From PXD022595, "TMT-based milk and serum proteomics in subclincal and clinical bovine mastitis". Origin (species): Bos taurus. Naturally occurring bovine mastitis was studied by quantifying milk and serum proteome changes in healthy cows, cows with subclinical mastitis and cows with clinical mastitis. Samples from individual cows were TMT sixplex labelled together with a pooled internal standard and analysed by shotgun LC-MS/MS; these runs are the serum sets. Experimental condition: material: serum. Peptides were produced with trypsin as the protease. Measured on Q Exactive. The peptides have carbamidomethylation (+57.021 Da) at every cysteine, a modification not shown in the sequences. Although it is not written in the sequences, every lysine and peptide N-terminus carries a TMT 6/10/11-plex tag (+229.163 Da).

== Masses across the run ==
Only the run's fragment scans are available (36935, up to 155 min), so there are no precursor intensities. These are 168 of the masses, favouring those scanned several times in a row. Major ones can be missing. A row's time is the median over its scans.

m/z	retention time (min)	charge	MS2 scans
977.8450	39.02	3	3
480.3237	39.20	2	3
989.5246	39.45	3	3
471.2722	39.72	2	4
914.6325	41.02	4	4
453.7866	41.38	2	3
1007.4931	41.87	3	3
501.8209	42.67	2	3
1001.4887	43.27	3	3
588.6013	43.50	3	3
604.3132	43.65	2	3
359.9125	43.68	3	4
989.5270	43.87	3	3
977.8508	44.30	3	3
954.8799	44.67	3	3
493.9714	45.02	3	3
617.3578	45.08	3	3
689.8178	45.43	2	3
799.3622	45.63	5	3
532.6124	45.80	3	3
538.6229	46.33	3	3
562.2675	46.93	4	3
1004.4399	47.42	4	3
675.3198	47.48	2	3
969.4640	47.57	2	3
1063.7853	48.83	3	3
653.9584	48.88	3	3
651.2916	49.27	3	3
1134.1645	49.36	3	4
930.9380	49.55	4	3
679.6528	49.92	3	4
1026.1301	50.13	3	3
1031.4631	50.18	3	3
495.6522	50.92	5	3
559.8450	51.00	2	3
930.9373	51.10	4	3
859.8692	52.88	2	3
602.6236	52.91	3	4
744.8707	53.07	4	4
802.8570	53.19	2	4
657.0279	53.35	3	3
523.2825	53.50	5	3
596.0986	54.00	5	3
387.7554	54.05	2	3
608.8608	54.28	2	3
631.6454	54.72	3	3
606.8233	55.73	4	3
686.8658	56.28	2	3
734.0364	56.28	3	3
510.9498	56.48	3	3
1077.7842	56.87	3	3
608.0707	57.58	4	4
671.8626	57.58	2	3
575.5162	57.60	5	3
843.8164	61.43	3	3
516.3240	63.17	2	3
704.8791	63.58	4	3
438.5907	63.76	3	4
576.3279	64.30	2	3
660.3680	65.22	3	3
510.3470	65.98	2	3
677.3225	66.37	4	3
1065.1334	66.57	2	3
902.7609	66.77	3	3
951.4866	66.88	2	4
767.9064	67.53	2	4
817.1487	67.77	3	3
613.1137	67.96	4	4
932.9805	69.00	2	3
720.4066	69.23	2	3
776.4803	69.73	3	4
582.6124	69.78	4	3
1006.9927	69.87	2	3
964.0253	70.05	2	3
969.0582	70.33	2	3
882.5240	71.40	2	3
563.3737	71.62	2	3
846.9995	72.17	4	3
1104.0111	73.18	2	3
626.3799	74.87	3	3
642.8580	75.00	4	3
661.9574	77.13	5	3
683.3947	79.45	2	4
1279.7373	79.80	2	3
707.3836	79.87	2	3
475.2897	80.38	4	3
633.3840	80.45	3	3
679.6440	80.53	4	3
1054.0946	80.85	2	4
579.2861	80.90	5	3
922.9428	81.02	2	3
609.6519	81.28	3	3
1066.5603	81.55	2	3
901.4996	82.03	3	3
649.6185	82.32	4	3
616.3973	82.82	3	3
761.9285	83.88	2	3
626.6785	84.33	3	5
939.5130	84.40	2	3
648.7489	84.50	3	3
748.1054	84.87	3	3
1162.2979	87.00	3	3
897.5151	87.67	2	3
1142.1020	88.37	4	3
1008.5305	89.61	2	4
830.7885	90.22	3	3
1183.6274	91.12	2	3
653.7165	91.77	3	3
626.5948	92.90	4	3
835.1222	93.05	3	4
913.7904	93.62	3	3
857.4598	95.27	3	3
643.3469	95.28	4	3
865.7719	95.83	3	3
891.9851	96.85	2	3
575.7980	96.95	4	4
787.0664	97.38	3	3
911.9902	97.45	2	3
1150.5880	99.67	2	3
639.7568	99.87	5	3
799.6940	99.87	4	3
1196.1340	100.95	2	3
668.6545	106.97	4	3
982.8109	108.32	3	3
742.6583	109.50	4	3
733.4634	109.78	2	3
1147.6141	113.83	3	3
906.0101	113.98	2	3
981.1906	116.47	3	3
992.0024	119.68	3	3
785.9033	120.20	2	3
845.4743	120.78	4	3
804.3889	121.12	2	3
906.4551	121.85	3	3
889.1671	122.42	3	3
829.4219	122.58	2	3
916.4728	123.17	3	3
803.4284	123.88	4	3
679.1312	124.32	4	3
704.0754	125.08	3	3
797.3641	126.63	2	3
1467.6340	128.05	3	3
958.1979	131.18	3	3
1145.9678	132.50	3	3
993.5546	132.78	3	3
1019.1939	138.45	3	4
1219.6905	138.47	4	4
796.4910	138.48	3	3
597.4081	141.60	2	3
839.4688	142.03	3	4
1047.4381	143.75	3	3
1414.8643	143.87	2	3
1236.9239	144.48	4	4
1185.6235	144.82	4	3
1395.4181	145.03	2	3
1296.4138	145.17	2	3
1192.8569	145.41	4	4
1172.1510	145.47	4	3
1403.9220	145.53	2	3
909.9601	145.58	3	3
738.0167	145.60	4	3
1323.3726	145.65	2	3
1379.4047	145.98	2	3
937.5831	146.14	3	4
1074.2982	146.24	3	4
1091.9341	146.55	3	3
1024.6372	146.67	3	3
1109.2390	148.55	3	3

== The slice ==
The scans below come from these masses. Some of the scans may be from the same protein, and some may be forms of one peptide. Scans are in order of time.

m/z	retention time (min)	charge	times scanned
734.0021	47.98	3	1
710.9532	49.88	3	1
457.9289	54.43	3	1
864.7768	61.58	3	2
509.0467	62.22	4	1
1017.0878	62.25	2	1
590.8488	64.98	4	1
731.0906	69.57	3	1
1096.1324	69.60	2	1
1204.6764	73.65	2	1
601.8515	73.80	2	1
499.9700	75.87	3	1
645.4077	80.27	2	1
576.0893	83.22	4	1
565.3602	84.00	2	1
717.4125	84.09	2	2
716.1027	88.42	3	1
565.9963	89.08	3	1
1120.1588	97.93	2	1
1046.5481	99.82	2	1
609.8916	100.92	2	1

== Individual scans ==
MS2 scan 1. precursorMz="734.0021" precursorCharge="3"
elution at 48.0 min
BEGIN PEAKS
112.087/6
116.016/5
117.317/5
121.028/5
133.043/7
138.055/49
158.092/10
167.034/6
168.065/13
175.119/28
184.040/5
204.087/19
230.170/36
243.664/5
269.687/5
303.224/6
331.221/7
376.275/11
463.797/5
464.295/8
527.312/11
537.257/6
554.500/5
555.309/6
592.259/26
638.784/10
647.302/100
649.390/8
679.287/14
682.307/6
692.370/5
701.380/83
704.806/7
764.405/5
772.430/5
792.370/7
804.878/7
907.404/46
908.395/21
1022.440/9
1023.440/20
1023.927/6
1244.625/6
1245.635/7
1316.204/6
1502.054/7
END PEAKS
Peak assignments: 175.119 is y1 +R | 1023.440 is y9 | 647.302 is y11^2+ +NR | 704.806 is y12^2+ +N(deam) | 804.878 is y14^2+ +SL | 592.259 is b3 +SCD | 679.287 is b4 +S | 792.370 is b5 +L | 907.404 is b6 +N(deam) | 158.092 is y1-NH3 | 638.784 is y11-NH3^2+ | 112.087 is imm. R-NH3 | 133.043 is imm. C(cam) | 230.170 is intact tag
Call: SCDSLN(deam)NRCEGSSVQTR, 90%
From: Thrombospondin-1 (THBS1, Q28178)

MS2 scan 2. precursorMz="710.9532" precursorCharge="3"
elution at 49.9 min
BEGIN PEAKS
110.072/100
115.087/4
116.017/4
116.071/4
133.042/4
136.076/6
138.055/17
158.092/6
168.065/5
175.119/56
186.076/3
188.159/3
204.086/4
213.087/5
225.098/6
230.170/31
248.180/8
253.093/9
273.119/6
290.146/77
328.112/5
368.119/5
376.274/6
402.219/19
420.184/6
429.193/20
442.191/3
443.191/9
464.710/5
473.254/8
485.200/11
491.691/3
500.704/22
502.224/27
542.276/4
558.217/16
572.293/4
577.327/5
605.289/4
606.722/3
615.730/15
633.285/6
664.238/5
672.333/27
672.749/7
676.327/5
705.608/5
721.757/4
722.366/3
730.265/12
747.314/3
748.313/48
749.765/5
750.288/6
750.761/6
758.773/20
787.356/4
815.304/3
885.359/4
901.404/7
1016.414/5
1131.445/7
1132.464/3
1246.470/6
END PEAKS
Peak assignments: 175.119 is y1 +R | 290.146 is y2 +D | 502.224 is y4 +PD | 672.333 is y6 +GI | 787.356 is y7 +D | 901.404 is y8 +N | 1016.414 is y9 +D | 1131.445 is y10 +D | 1246.470 is y11 +D | 402.219 is b2 +GD | 473.254 is b3 +A | 633.285 is b4 +C | 748.313 is b5 +D | 885.359 is b6 +H | 443.191 is b6^2+ | 500.704 is b7^2+ +D | 558.217 is b8^2+ +D | 615.730 is b9^2+ +D | 672.749 is b10^2+ +N | 730.265 is b11^2+ +D | 758.773 is b12^2+ +G | 815.304 is b13^2+ +I | 158.092 is y1-NH3 | 273.119 is y2-NH3 | 485.200 is y4-NH3 | 442.191 is y8-H2O^2+ | 491.691 is b7-H2O^2+ | 606.722 is b9-H2O^2+ | 664.238 is b10-NH3^2+ | 721.757 is b11-NH3^2+ | 749.765 is b12-H2O^2+ | 605.289 is a4 | 213.087 is internal PD | 225.098 is internal DH-CO | 253.093 is internal DH | 328.112 is internal PDD | 368.119 is internal DHD | 110.072 is imm. H | 133.042 is imm. C(cam) | 230.170 is intact tag
Call: GDACDHDDDNDGIPDDR, 99%
From: Thrombospondin-1 (THBS1, Q28178)

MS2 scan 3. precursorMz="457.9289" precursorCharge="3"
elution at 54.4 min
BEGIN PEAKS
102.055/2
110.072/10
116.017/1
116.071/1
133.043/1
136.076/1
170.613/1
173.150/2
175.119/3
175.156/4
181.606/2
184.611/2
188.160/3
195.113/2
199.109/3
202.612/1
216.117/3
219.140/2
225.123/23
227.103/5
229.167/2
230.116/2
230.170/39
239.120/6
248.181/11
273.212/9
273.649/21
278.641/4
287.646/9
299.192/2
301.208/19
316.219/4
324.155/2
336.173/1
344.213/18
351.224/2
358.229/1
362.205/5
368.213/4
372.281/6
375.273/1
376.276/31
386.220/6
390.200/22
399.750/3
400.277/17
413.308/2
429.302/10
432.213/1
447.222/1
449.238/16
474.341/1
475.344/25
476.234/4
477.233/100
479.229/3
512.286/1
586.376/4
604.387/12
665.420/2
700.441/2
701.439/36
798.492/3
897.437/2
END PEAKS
Peak assignments: 376.276 is y1 +K | 475.344 is y2 +V | 604.387 is y3 +E | 701.439 is y4 +P | 351.224 is y4^2+ | 798.492 is y5 +P | 399.750 is y5^2+ | 390.200 is b1 +C | 477.233 is b2 +S | 897.437 is b6 | 586.376 is y3-H2O | 362.205 is a1 | 449.238 is a2 | 195.113 is internal PP | 199.109 is internal PE-CO | 227.103 is internal PE | 324.155 is internal PPE | 102.055 is imm. E | 133.043 is imm. C(cam) | 230.170 is intact tag
Call: CSPPPEVK, 99%
From: Sushi domain-containing protein (G3N0S9)

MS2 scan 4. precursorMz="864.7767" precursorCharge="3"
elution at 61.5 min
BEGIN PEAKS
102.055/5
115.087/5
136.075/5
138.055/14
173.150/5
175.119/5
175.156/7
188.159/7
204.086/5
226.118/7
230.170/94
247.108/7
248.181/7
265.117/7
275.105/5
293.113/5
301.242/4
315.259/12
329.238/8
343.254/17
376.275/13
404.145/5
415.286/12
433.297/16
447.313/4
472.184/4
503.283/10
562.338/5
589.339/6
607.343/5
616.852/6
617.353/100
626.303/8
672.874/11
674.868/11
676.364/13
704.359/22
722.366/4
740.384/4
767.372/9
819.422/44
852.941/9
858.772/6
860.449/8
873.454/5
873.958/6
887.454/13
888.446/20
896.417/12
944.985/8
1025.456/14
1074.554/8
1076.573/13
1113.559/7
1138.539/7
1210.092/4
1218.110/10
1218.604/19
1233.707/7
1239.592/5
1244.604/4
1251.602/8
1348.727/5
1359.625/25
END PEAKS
Peak assignments: 376.275 is y1 +K | 433.297 is y2 +G | 562.338 is y3 +E | 722.366 is y4 +C | 819.422 is y5 +P | 1233.707 is y7 +GK | 617.353 is y7^2+ | 1348.727 is y8 +N(deam) | 674.868 is y8^2+ | 740.384 is y9^2+ +M | 852.941 is y11^2+ +PQ | 944.985 is y13^2+ +PS | 343.254 is b1 +L | 503.283 is b2 +C | 704.359 is b4 +NS | 888.446 is b6 +PS | 1113.559 is b8 +PQ | 1244.604 is b9 +M | 1359.625 is b10 +N(deam) | 887.454 is b12^2+ +GK | 415.286 is y2-H2O | 315.259 is a1 | 676.364 is a4 | 860.449 is a6 | 858.772 is precursor-H2O^3+ | 226.118 is internal PQ | 472.184 is internal PQMN(deam) | 102.055 is imm. E | 230.170 is intact tag
Call: LCNSPSPQMN(deam)GKPCEGK, 99%
From: Thrombospondin-1 (THBS1, Q28178)

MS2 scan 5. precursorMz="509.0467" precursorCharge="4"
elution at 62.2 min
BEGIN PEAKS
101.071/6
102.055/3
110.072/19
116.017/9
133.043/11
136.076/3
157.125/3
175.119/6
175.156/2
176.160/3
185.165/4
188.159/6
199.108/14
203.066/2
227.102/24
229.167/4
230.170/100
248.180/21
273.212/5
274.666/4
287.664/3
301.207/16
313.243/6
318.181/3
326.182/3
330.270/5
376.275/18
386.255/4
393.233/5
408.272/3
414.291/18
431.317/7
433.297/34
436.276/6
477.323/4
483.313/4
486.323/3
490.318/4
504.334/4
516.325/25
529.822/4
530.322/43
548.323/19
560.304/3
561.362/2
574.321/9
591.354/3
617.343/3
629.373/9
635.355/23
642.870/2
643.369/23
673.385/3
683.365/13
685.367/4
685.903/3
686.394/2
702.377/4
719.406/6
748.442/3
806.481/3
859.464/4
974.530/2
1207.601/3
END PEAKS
Peak assignments: 376.275 is y1 +K | 433.297 is y2 +G | 548.323 is y3 +N(deam) | 274.666 is y3^2+ | 635.355 is y4 +S | 318.181 is y4^2+ | 748.442 is y5 +I | 974.530 is y7 +PE | 301.207 is b1 +A | 414.291 is b2 +L | 574.321 is b3 +C | 702.377 is b4 +Q | 530.322 is b5^2+ +K | 643.369 is b7^2+ +PE | 617.343 is y4-H2O | 859.464 is y6-H2O | 273.212 is a1 | 101.071 is imm. Q | 102.055 is imm. E | 133.043 is imm. C(cam) | 230.170 is intact tag
Call: ALCQKPEISN(deam)GK, 99%
From: Sushi domain-containing protein (G3N0S9)

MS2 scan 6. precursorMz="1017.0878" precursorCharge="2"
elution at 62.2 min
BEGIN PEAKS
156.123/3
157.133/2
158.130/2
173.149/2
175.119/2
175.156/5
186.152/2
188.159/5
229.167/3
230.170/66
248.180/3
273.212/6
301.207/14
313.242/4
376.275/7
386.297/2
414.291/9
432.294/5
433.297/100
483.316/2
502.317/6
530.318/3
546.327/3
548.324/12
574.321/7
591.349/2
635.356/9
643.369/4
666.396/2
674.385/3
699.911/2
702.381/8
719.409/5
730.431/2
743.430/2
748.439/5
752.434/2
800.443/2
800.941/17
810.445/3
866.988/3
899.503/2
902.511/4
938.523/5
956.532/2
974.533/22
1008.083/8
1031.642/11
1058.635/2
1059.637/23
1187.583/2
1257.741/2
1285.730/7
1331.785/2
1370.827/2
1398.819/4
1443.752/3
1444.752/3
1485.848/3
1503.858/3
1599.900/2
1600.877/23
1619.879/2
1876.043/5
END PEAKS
The same neutral mass as scan 5, at another charge and at about the same time. Shared peaks include that scan's b4, b7^2+, y1, y2, y3, y4, y5 and y7.
Peak assignments: 376.275 is y1 +K | 433.297 is y2 +G | 548.324 is y3 +N(deam) | 635.356 is y4 +S | 748.439 is y5 +I | 974.533 is y7 +PE | 1331.785 is y8 +K | 666.396 is y8^2+ | 730.431 is y9^2+ +Q | 1619.879 is y10 +C | 810.445 is y10^2+ | 866.988 is y11^2+ +L | 301.207 is b1 +A | 414.291 is b2 +L | 574.321 is b3 +C | 702.381 is b4 +Q | 1059.637 is b5 +K | 1285.730 is b7 +PE | 643.369 is b7^2+ | 1398.819 is b8 +I | 699.911 is b8^2+ | 1485.848 is b9 +S | 743.430 is b9^2+ | 1600.877 is b10 +N(deam) | 800.941 is b10^2+ | 956.532 is y7-H2O | 273.212 is a1 | 386.297 is a2 | 546.327 is a3 | 674.385 is a4 | 1031.642 is a5 | 1257.741 is a7 | 1370.827 is a8 | 1008.083 is precursor-H2O^2+ | 230.170 is intact tag
Call: ALCQKPEISN(deam)GK, 99%
From: Sushi domain-containing protein (G3N0S9)

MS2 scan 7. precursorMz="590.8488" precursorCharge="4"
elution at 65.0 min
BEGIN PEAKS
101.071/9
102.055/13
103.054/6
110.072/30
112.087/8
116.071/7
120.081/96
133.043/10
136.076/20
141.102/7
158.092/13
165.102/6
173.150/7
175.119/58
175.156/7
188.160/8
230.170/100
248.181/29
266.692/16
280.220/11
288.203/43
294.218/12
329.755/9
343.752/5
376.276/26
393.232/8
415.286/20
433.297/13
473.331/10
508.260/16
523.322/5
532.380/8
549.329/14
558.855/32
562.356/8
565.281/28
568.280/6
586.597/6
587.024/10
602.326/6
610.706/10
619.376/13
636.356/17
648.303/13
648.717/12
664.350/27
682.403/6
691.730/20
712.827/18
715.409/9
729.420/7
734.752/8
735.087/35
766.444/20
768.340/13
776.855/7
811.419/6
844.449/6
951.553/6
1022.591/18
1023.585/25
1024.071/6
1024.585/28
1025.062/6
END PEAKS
Peak assignments: 175.119 is y1 +R | 288.203 is y2 +L | 602.326 is y5 +ANE | 715.409 is y6 +L | 844.449 is y7 +E | 294.218 is b1^2+ +K | 343.752 is b2^2+ +V | 523.322 is b5^2+ +TEE | 549.329 is b8^3+ +NKE | 587.024 is b9^3+ +L | 610.706 is b10^3+ +A | 648.717 is b11^3+ +N | 691.730 is b12^3+ +E | 729.420 is b13^3+ +L | 158.092 is y1-NH3 | 586.597 is precursor-NH3^4+ | 102.055 is imm. E | 112.087 is imm. R-NH3 | 230.170 is intact tag
Call: KVTEENKELANELR, 99%
From: Thrombospondin-1 (THBS1, Q28178)

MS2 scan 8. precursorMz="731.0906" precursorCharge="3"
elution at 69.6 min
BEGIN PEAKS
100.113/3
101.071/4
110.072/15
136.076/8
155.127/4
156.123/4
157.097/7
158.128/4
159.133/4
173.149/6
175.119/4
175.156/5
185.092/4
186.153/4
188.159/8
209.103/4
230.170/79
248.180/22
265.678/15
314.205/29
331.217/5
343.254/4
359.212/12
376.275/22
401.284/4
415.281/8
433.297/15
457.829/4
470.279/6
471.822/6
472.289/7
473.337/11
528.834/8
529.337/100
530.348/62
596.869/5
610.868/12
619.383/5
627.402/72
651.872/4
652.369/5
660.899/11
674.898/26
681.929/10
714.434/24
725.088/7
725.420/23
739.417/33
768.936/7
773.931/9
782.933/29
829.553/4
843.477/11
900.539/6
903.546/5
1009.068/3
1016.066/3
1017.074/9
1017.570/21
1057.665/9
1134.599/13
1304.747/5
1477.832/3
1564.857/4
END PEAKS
Peak assignments: 376.275 is y1 +K | 433.297 is y2 +G | 530.348 is y3 +P | 265.678 is y3^2+ | 627.402 is y4 +P | 314.205 is y4^2+ | 714.434 is y5 +S | 843.477 is y6 +E | 1134.599 is y8 +YQ | 359.212 is b1 +E | 829.553 is b3 +LK | 415.281 is b3^2+ | 471.822 is b4^2+ +L | 1057.665 is b5 +D | 529.337 is b5^2+ | 610.868 is b6^2+ +Y | 674.898 is b7^2+ +Q | 1477.832 is b8 +E | 739.417 is b8^2+ | 1564.857 is b9 +S | 782.933 is b9^2+ | 773.931 is b9-H2O^2+ | 331.217 is a1 | 725.088 is precursor-H2O^3+ | 725.420 is precursor-NH3^3+ | 157.097 is internal SP-CO | 185.092 is internal SP | 101.071 is imm. Q | 136.076 is imm. Y | 230.170 is intact tag
Call: ELKLDYQESPPGK, 99%
From: Inter-alpha-trypsin inhibitor heavy chain H4 (ITIH4, Q3T052)

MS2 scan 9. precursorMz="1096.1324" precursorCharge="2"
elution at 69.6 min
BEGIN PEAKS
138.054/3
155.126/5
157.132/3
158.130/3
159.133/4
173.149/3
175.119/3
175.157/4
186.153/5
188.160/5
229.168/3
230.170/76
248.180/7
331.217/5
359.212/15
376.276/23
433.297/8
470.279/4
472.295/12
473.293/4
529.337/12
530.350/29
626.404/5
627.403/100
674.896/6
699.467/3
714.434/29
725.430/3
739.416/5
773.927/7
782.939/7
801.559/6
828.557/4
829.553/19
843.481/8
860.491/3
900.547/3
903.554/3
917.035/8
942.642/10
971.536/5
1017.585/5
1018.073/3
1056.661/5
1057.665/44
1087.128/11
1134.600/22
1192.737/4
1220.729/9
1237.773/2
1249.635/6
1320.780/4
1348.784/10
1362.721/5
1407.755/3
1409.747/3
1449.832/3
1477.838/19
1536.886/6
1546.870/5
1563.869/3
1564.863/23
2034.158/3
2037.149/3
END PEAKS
The same neutral mass as scan 8, at another charge and at about the same time. Shared peaks include scan 8's b9^2+, y1, y2, y3, y4, y5, y6 and y8.
Peak assignments: 376.276 is y1 +K | 433.297 is y2 +G | 530.350 is y3 +P | 627.403 is y4 +P | 714.434 is y5 +S | 843.481 is y6 +E | 971.536 is y7 +Q | 1134.600 is y8 +Y | 1249.635 is y9 +D | 1362.721 is y10 +L | 860.491 is y11^2+ +K | 917.035 is y12^2+ +L | 359.212 is b1 +E | 472.295 is b2 +L | 829.553 is b3 +K | 942.642 is b4 +L | 1057.665 is b5 +D | 1220.729 is b6 +Y | 1348.784 is b7 +Q | 674.896 is b7^2+ | 1477.838 is b8 +E | 739.416 is b8^2+ | 1564.863 is b9 +S | 782.939 is b9^2+ | 773.927 is b9-H2O^2+ | 331.217 is a1 | 801.559 is a3 | 1192.737 is a6 | 1449.832 is a8 | 1087.128 is precursor-H2O^2+ | 230.170 is intact tag
Call: ELKLDYQESPPGK, 99%
From: Inter-alpha-trypsin inhibitor heavy chain H4 (ITIH4, Q3T052)

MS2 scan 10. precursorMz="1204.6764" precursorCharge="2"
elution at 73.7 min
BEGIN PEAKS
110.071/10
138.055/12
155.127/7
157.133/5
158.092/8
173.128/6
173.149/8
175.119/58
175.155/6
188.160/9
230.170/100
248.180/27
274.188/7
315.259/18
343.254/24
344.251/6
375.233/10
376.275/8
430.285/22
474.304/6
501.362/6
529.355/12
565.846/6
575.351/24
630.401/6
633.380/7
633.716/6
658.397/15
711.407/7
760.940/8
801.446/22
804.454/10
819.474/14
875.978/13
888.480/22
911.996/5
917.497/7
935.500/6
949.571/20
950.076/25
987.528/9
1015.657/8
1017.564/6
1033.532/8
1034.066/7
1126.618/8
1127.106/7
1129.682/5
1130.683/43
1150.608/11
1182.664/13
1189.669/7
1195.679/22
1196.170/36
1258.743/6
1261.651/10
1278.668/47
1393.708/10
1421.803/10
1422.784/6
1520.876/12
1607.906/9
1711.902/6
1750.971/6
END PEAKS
Peak assignments: 175.119 is y1 +R | 274.188 is y2 +V | 375.233 is y3 +T | 474.304 is y4 +V | 575.351 is y5 +T | 801.446 is y7 +PE | 888.480 is y8 +S | 1150.608 is y10 +YV | 1278.668 is y11 +Q | 1393.708 is y12 +D | 1750.971 is y13 +K | 875.978 is y13^2+ | 343.254 is b1 +L | 430.285 is b2 +S | 529.355 is b3 +V | 658.397 is b4 +E | 1015.657 is b5 +K | 1130.683 is b6 +D | 1258.743 is b7 +Q | 1421.803 is b8 +Y | 711.407 is b8^2+ | 1520.876 is b9 +V | 760.940 is b9^2+ | 1607.906 is b10 +S | 804.454 is b10^2+ | 917.497 is b12^2+ +PE | 1017.564 is b14^2+ +TV | 158.092 is y1-NH3 | 1261.651 is y11-NH3 | 315.259 is a1 | 501.362 is a3 | 630.401 is a4 | 1195.679 is precursor-H2O^2+ | 1196.170 is precursor-NH3^2+ | 230.170 is intact tag
Call: LSVEKDQYVSPETVTVR, 99%
From: Sushi domain-containing protein (G3N0S9)

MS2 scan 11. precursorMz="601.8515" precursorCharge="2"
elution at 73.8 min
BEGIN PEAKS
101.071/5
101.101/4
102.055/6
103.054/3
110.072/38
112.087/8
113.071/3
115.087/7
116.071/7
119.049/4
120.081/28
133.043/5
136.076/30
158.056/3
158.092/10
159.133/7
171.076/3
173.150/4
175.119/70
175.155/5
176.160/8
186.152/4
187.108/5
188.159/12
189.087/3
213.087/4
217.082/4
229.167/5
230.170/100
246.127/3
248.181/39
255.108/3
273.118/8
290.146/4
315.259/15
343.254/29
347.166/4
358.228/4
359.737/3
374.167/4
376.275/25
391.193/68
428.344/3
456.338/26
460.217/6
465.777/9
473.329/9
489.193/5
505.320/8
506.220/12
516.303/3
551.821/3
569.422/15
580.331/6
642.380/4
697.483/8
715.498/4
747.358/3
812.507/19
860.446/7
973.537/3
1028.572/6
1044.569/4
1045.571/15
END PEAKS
Peak assignments: 175.119 is y1 +R | 290.146 is y2 +D | 391.193 is y3 +T | 506.220 is y4 +N(deam) | 747.358 is y6 +LQ | 860.446 is y7 +L | 343.254 is b1 +L | 456.338 is b2 +L | 569.422 is b3 +L | 697.483 is b4 +Q | 812.507 is b5 +N(deam) | 1028.572 is b7 +TD | 158.092 is y1-NH3 | 273.118 is y2-NH3 | 374.167 is y3-NH3 | 489.193 is y4-NH3 | 315.259 is a1 | 428.344 is a2 | 101.071 is imm. Q | 112.087 is imm. R-NH3 | 230.170 is intact tag
Call: LLLQN(deam)TDR, 99%
From: Inter-alpha-trypsin inhibitor heavy chain H4 (ITIH4, Q3T052)

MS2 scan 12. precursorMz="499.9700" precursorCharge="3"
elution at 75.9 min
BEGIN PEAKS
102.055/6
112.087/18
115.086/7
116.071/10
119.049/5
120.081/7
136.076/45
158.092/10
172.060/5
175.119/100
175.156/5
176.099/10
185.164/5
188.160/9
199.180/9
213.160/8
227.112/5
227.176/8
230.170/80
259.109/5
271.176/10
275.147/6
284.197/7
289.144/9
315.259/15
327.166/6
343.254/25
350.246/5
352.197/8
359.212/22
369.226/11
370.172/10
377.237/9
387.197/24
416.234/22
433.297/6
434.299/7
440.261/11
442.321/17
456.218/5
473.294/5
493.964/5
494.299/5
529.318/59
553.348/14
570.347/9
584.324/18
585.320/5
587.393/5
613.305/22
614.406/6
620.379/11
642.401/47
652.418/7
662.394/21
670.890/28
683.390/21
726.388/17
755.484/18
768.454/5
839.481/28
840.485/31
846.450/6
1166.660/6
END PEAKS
Peak assignments: 175.119 is y1 +R | 387.197 is y3 +PD | 570.347 is y10^2+ | 359.212 is b1 +E | 416.234 is b2 +G | 529.318 is b3 +L | 642.401 is b4 +L | 755.484 is b5 +L | 662.394 is b10^2+ | 158.092 is y1-NH3 | 370.172 is y3-NH3 | 613.305 is y5-NH3 | 726.388 is y6-NH3 | 614.406 is a4 | 493.964 is precursor-H2O^3+ | 199.180 is internal LL-CO | 227.176 is internal LL | 284.197 is internal GLL | 456.218 is internal SRPD | 102.055 is imm. E | 112.087 is imm. R-NH3 | 230.170 is intact tag | 494.299 is precursor-H2O^3+ isotope
Call: EGLLLLSRPDR, 99%
From: Inter-alpha-trypsin inhibitor heavy chain H4 (ITIH4, Q3T052)

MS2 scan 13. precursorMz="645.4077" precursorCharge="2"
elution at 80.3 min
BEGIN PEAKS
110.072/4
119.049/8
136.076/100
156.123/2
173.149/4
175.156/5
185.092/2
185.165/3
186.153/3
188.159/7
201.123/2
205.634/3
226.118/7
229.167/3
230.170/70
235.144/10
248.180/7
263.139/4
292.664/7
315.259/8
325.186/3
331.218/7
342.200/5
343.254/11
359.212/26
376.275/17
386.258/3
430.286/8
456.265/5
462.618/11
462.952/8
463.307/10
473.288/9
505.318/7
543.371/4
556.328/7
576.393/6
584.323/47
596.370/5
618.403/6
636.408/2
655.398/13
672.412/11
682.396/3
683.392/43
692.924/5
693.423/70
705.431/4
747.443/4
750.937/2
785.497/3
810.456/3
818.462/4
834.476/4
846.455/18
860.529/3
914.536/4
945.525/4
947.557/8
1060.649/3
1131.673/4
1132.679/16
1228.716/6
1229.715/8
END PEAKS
Peak assignments: 376.275 is y1 +K | 505.318 is y2 +E | 618.403 is y3 +I | 747.443 is y4 +E | 860.529 is y5 +L | 947.557 is y6 +S | 343.254 is b1 +L | 430.286 is b2 +S | 543.371 is b3 +L | 672.412 is b4 +E | 785.497 is b5 +I | 914.536 is b6 +E | 315.259 is a1 | 636.408 is precursor-H2O^2+ | 230.170 is intact tag
Call: LSLEIEK, 90%
From: Sushi domain-containing protein (G3N0S9)

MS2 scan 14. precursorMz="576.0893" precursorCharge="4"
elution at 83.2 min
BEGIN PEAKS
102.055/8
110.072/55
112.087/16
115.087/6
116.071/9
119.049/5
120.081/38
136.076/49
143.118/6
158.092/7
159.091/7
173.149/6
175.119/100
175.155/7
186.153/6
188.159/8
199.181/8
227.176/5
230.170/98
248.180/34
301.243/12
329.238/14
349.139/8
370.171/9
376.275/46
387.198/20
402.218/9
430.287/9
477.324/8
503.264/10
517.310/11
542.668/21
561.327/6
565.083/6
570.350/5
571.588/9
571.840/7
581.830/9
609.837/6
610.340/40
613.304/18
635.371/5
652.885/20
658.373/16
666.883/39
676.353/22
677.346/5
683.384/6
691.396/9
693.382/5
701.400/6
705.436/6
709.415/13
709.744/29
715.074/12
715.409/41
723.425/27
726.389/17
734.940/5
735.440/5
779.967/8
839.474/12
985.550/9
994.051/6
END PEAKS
Compared with scan 12, the neutral mass is about 803.44 Da heavier. The peaks in common include scan 12's y1, y3 and y10^2+.
Peak assignments: 175.119 is y1 +R | 387.198 is y3 +PD | 570.350 is y10^2+ | 542.668 is y12^3+ +KE | 658.373 is y15^3+ +TMD | 329.238 is b1 +V | 430.287 is b2 +T | 561.327 is b3 +M | 676.353 is b4 +D | 517.310 is b5^2+ +K | 581.830 is b6^2+ +E | 610.340 is b7^2+ +G | 666.883 is b8^2+ +L | 723.425 is b9^2+ +L | 779.967 is b10^2+ +L | 709.744 is b15^3+ | 158.092 is y1-NH3 | 370.171 is y3-NH3 | 613.304 is y5-NH3 | 726.389 is y6-NH3 | 839.474 is y7-NH3 | 301.243 is a1 | 571.588 is precursor-H2O^4+ | 199.181 is internal LL-CO | 227.176 is internal LL | 102.055 is imm. E | 112.087 is imm. R-NH3 | 230.170 is intact tag | 571.840 is precursor-H2O^4+ isotope
Call: VTMDKEGLLLLSRPDR, 99%
From: Inter-alpha-trypsin inhibitor heavy chain H4 (ITIH4, Q3T052)

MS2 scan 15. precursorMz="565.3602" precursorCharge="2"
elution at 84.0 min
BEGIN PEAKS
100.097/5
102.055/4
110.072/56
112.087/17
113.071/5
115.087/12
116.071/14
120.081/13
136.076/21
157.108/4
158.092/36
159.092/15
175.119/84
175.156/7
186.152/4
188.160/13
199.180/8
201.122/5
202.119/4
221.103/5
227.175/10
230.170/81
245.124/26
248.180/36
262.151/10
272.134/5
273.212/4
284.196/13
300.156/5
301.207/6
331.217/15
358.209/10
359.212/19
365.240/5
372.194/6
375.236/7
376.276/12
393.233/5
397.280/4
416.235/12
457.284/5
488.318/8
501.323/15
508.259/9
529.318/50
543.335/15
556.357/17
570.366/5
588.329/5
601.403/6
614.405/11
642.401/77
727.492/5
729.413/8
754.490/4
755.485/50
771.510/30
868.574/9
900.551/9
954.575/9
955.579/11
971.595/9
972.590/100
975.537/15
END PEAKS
Compared with scan 12, the neutral mass is about 368.18 Da lighter. The peaks in common include scan 12's b1, b2, b3, b4, b5 and y1.
Peak assignments: 175.119 is y1 +R | 262.151 is y2 +S | 375.236 is y3 +L | 488.318 is y4 +L | 601.403 is y5 +L | 301.207 is y5^2+ | 771.510 is y7 +GL | 359.212 is b1 +E | 416.235 is b2 +G | 529.318 is b3 +L | 642.401 is b4 +L | 755.485 is b5 +L | 868.574 is b6 +L | 157.108 is y1-H2O | 158.092 is y1-NH3 | 245.124 is y2-NH3 | 358.209 is y3-NH3 | 754.490 is y7-NH3 | 331.217 is a1 | 501.323 is a3 | 614.405 is a4 | 727.492 is a5 | 556.357 is precursor-H2O^2+ | 199.180 is internal LL-CO | 201.122 is internal LS | 227.175 is internal LL | 284.196 is internal GLL | 397.280 is internal GLLL | 102.055 is imm. E | 112.087 is imm. R-NH3 | 230.170 is intact tag
Call: EGLLLLSR, 99%
From: Inter-alpha-trypsin inhibitor heavy chain H4 (ITIH4, Q3T052)

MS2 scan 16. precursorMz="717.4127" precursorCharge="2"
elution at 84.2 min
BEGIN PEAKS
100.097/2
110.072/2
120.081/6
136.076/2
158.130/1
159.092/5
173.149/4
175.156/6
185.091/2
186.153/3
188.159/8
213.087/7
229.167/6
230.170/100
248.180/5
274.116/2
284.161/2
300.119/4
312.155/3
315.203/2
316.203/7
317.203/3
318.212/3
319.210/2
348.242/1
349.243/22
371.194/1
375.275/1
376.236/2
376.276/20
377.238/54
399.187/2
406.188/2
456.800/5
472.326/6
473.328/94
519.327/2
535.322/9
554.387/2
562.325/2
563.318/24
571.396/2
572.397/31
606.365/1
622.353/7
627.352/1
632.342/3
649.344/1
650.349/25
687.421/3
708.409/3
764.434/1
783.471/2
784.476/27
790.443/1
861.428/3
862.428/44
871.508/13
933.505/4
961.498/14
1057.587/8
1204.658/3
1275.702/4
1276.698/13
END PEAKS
Peak assignments: 376.276 is y1 +K | 473.328 is y2 +P | 572.397 is y3 +V | 687.421 is y4 +D | 784.476 is y5 +P | 871.508 is y6 +S | 1057.587 is y7 +W | 377.238 is b1 +F | 563.318 is b2 +W | 650.349 is b3 +S | 862.428 is b5 +PD | 961.498 is b6 +V | 554.387 is y3-H2O | 632.342 is b3-H2O | 349.243 is a1 | 535.322 is a2 | 622.353 is a3 | 933.505 is a6 | 708.409 is precursor-H2O^2+ | 185.091 is internal SP | 213.087 is internal PD | 274.116 is internal WS | 300.119 is internal SPD | 312.155 is internal PDV | 399.187 is internal SPDV | 120.081 is imm. F | 159.092 is imm. W | 230.170 is intact tag
Call: FWSPDVPK, 99%
From: Sushi domain-containing protein (G3N0S9)

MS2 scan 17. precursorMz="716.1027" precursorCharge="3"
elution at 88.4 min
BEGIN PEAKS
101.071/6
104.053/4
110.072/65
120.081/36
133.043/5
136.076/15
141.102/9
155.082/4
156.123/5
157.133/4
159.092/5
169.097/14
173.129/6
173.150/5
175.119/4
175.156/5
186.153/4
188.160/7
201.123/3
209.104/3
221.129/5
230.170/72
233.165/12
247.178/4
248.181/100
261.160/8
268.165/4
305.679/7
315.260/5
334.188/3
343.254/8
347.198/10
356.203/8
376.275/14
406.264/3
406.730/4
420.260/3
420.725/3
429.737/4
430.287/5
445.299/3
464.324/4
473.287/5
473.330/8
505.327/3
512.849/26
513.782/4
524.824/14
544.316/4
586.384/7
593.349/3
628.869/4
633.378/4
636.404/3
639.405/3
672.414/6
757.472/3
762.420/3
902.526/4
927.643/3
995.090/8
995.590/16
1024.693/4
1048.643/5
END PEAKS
Compared with scan 13, the neutral mass is about 856.49 Da heavier. The peaks in common include that scan's b1, b2, b4 and y1.
Peak assignments: 376.275 is y1 +K | 633.378 is y3 +QE | 762.420 is y4 +E | 902.526 is y11^2+ | 343.254 is b1 +L | 430.287 is b2 +S | 672.414 is b4 +LE | 636.404 is b7^2+ +IEK | 757.472 is b9^2+ +LE | 315.260 is a1 | 101.071 is imm. Q | 230.170 is intact tag
Call: LSLEIEKLEQEK, 90%
From: Sushi domain-containing protein (G3N0S9)

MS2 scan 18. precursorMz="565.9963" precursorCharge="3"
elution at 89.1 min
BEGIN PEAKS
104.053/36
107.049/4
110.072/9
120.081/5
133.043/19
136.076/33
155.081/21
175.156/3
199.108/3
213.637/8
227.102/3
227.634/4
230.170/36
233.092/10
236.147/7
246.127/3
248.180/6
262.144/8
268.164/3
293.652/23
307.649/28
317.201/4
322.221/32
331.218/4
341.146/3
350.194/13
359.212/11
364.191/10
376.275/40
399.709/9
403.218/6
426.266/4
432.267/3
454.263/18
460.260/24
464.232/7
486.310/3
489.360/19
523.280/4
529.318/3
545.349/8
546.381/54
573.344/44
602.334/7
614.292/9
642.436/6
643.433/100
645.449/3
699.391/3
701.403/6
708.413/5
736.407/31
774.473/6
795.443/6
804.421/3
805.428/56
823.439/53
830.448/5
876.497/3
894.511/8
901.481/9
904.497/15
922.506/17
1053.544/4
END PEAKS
Peak assignments: 376.275 is y1 +K | 489.360 is y2 +L | 546.381 is y3 +G | 643.433 is y4 +P | 322.221 is y4^2+ | 774.473 is y5 +M | 359.212 is b1 +E | 460.260 is b2 +T | 573.344 is b3 +L | 736.407 is b4 +Y | 823.439 is b5 +S | 922.506 is b6 +V | 1053.544 is b7 +M | 805.428 is b5-H2O | 904.497 is b6-H2O | 331.218 is a1 | 432.267 is a2 | 545.349 is a3 | 708.413 is a4 | 795.443 is a5 | 894.511 is a6 | 155.081 is internal PG | 268.164 is internal PGL | 104.053 is imm. M | 136.076 is imm. Y | 230.170 is intact tag
Call: ETLYSVMPGLK, 99%
From: Inter-alpha-trypsin inhibitor heavy chain H4 (ITIH4, Q3T052)

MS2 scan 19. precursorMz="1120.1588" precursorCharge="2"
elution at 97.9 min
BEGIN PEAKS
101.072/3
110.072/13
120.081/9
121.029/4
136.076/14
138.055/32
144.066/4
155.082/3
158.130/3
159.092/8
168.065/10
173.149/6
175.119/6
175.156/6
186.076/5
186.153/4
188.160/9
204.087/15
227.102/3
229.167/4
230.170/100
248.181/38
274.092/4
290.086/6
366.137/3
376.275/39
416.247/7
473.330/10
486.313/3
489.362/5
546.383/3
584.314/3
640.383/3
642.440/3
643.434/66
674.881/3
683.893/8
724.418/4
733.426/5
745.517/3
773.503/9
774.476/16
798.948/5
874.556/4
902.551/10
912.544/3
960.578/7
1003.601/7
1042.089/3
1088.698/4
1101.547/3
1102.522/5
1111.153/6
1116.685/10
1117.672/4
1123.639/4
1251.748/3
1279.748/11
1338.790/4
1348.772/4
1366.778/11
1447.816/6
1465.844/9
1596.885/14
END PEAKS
Against scan 18, this peptide measures about 543.34 Da heavier. Recurring here: scan 18's y1, y2, y3, y4 and y5. Shifted by that mass: scan 18's b1 to 902.551 (b3 here), b2 to 1003.601 (b4 here), b3 to 1116.685 (b5 here), b4 to 1279.748 (b6 here), b5 to 1366.778 (b7 here).
Peak assignments: 376.275 is y1 +K | 489.362 is y2 +L | 546.383 is y3 +G | 643.434 is y4 +P | 774.476 is y5 +M | 960.578 is y7 +SV | 1123.639 is y8 +Y | 912.544 is y12^2+ | 416.247 is b1 +W | 773.503 is b2 +K | 902.551 is b3 +E | 1003.601 is b4 +T | 1116.685 is b5 +L | 1279.748 is b6 +Y | 640.383 is b6^2+ | 1366.778 is b7 +S | 683.893 is b7^2+ | 1465.844 is b8 +V | 733.426 is b8^2+ | 1596.885 is b9 +M | 798.948 is b9^2+ | 1348.772 is b7-H2O | 674.881 is b7-H2O^2+ | 724.418 is b8-H2O^2+ | 745.517 is a2 | 874.556 is a3 | 1251.748 is a6 | 1338.790 is a7 | 1111.153 is precursor-H2O^2+ | 155.082 is internal PG | 136.076 is imm. Y | 159.092 is imm. W | 230.170 is intact tag
Call: WKETLYSVMPGLK, 99%
From: Inter-alpha-trypsin inhibitor heavy chain H4 (ITIH4, Q3T052)

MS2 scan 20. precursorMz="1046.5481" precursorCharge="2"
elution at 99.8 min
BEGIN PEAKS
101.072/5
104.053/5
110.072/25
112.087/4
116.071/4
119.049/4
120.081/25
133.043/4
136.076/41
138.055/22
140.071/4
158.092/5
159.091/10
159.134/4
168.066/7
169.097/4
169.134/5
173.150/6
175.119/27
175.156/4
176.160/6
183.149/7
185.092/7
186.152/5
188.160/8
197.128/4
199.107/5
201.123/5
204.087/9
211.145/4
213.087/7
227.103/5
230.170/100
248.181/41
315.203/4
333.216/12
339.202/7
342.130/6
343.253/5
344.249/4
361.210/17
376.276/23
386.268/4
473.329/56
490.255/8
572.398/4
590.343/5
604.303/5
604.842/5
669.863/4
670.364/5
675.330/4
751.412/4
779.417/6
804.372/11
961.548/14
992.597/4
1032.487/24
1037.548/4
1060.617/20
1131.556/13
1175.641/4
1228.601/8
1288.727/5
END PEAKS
Peak assignments: 175.119 is y1 +R | 751.412 is y6 | 961.548 is y8 +PI | 1060.617 is y9 +V | 1175.641 is y10 +D | 1288.727 is y11 +L | 361.210 is b1 +M | 490.255 is b2 +E | 604.303 is b3 +N | 675.330 is b4 +A | 804.372 is b5 +E | 1032.487 is b7 +LD | 1131.556 is b8 +V | 1228.601 is b9 +P | 158.092 is y1-NH3 | 333.216 is a1 | 1037.548 is precursor-H2O^2+ | 339.202 is internal PIQ | 101.072 is imm. Q | 104.053 is imm. M | 112.087 is imm. R-NH3 | 120.081 is imm. F | 230.170 is intact tag
Call: MENAELDVPIQSIFTR, 99%
From: Thrombospondin-1 (THBS1, Q28178)

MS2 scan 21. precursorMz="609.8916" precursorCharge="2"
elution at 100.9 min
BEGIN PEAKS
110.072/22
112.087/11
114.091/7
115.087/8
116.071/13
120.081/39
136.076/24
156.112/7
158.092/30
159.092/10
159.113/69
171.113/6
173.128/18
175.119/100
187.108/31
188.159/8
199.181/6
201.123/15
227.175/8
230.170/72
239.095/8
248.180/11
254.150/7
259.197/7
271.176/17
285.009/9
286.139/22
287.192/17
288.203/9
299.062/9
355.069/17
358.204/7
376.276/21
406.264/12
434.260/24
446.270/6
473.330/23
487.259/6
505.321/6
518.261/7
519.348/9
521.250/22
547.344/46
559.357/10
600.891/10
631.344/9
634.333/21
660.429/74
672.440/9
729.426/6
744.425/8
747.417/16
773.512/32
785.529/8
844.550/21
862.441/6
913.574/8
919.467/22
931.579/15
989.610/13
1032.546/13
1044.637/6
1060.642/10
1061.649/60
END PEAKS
Peak assignments: 175.119 is y1 +R | 288.203 is y2 +L | 446.270 is y4 +AS | 559.357 is y5 +L | 672.440 is y6 +L | 785.529 is y7 +L | 287.192 is b1 +G | 434.260 is b2 +F | 547.344 is b3 +L | 660.429 is b4 +L | 773.512 is b5 +L | 844.550 is b6 +A | 931.579 is b7 +S | 158.092 is y1-NH3 | 271.176 is y2-NH3 | 358.204 is y3-NH3 | 913.574 is b7-H2O | 259.197 is a1 | 406.264 is a2 | 519.348 is a3 | 600.891 is precursor-H2O^2+ | 173.128 is internal SL-CO | 199.181 is internal LL-CO | 201.123 is internal SL | 227.175 is internal LL | 112.087 is imm. R-NH3 | 120.081 is imm. F | 230.170 is intact tag
Call: GFLLLASLR, 99%
From: Thrombospondin-1 (THBS1, Q28178)

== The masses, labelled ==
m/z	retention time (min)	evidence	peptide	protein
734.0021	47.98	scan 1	SCDSLN(deam)NRCEGSSVQTR	THBS1
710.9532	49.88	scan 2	GDACDHDDDNDGIPDDR	THBS1
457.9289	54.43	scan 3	CSPPPEVK	Sushi domain-containing protein (G3N0S9)
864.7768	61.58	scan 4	LCNSPSPQMN(deam)GKPCEGK	THBS1
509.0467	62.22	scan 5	ALCQKPEISN(deam)GK	Sushi domain-containing protein (G3N0S9)
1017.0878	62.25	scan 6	ALCQKPEISN(deam)GK	Sushi domain-containing protein (G3N0S9)
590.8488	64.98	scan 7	KVTEENKELANELR	THBS1
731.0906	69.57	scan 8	ELKLDYQESPPGK	ITIH4
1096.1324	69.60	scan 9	ELKLDYQESPPGK	ITIH4
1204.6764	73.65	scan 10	LSVEKDQYVSPETVTVR	Sushi domain-containing protein (G3N0S9)
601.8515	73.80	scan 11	LLLQN(deam)TDR	ITIH4
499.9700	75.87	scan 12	EGLLLLSRPDR	ITIH4
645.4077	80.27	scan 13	LSLEIEK	Sushi domain-containing protein (G3N0S9)
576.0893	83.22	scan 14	VTMDKEGLLLLSRPDR	ITIH4
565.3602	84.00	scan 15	EGLLLLSR	ITIH4
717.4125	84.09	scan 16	FWSPDVPK	Sushi domain-containing protein (G3N0S9)
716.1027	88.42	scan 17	LSLEIEKLEQEK	Sushi domain-containing protein (G3N0S9)
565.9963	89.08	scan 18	ETLYSVMPGLK	ITIH4
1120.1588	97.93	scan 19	WKETLYSVMPGLK	ITIH4
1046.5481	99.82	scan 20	MENAELDVPIQSIFTR	THBS1
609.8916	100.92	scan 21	GFLLLASLR	THBS1

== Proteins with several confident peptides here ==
- Scans 1, 2, 4, 7, 20 and 21: 6 peptides of Thrombospondin-1 (THBS1, Q28178). These scans cover residues 87-95, 174-189, 300-313, 405-421, 461-477 and 891-907 of its 1170 residues.
- Scans 3, 5, 6, 10, 13, 16 and 17: 6 peptides of Sushi domain-containing protein (G3N0S9). These scans cover residues 27-34, 83-111, 131-138 and 175-186 of its 192 residues.
- Scans 8, 9, 11, 12, 14, 15, 18 and 19: 7 peptides of Inter-alpha-trypsin inhibitor heavy chain H4 (ITIH4, Q3T052). These scans cover residues 800-828, 845-852 and 895-907 of its 916 residues.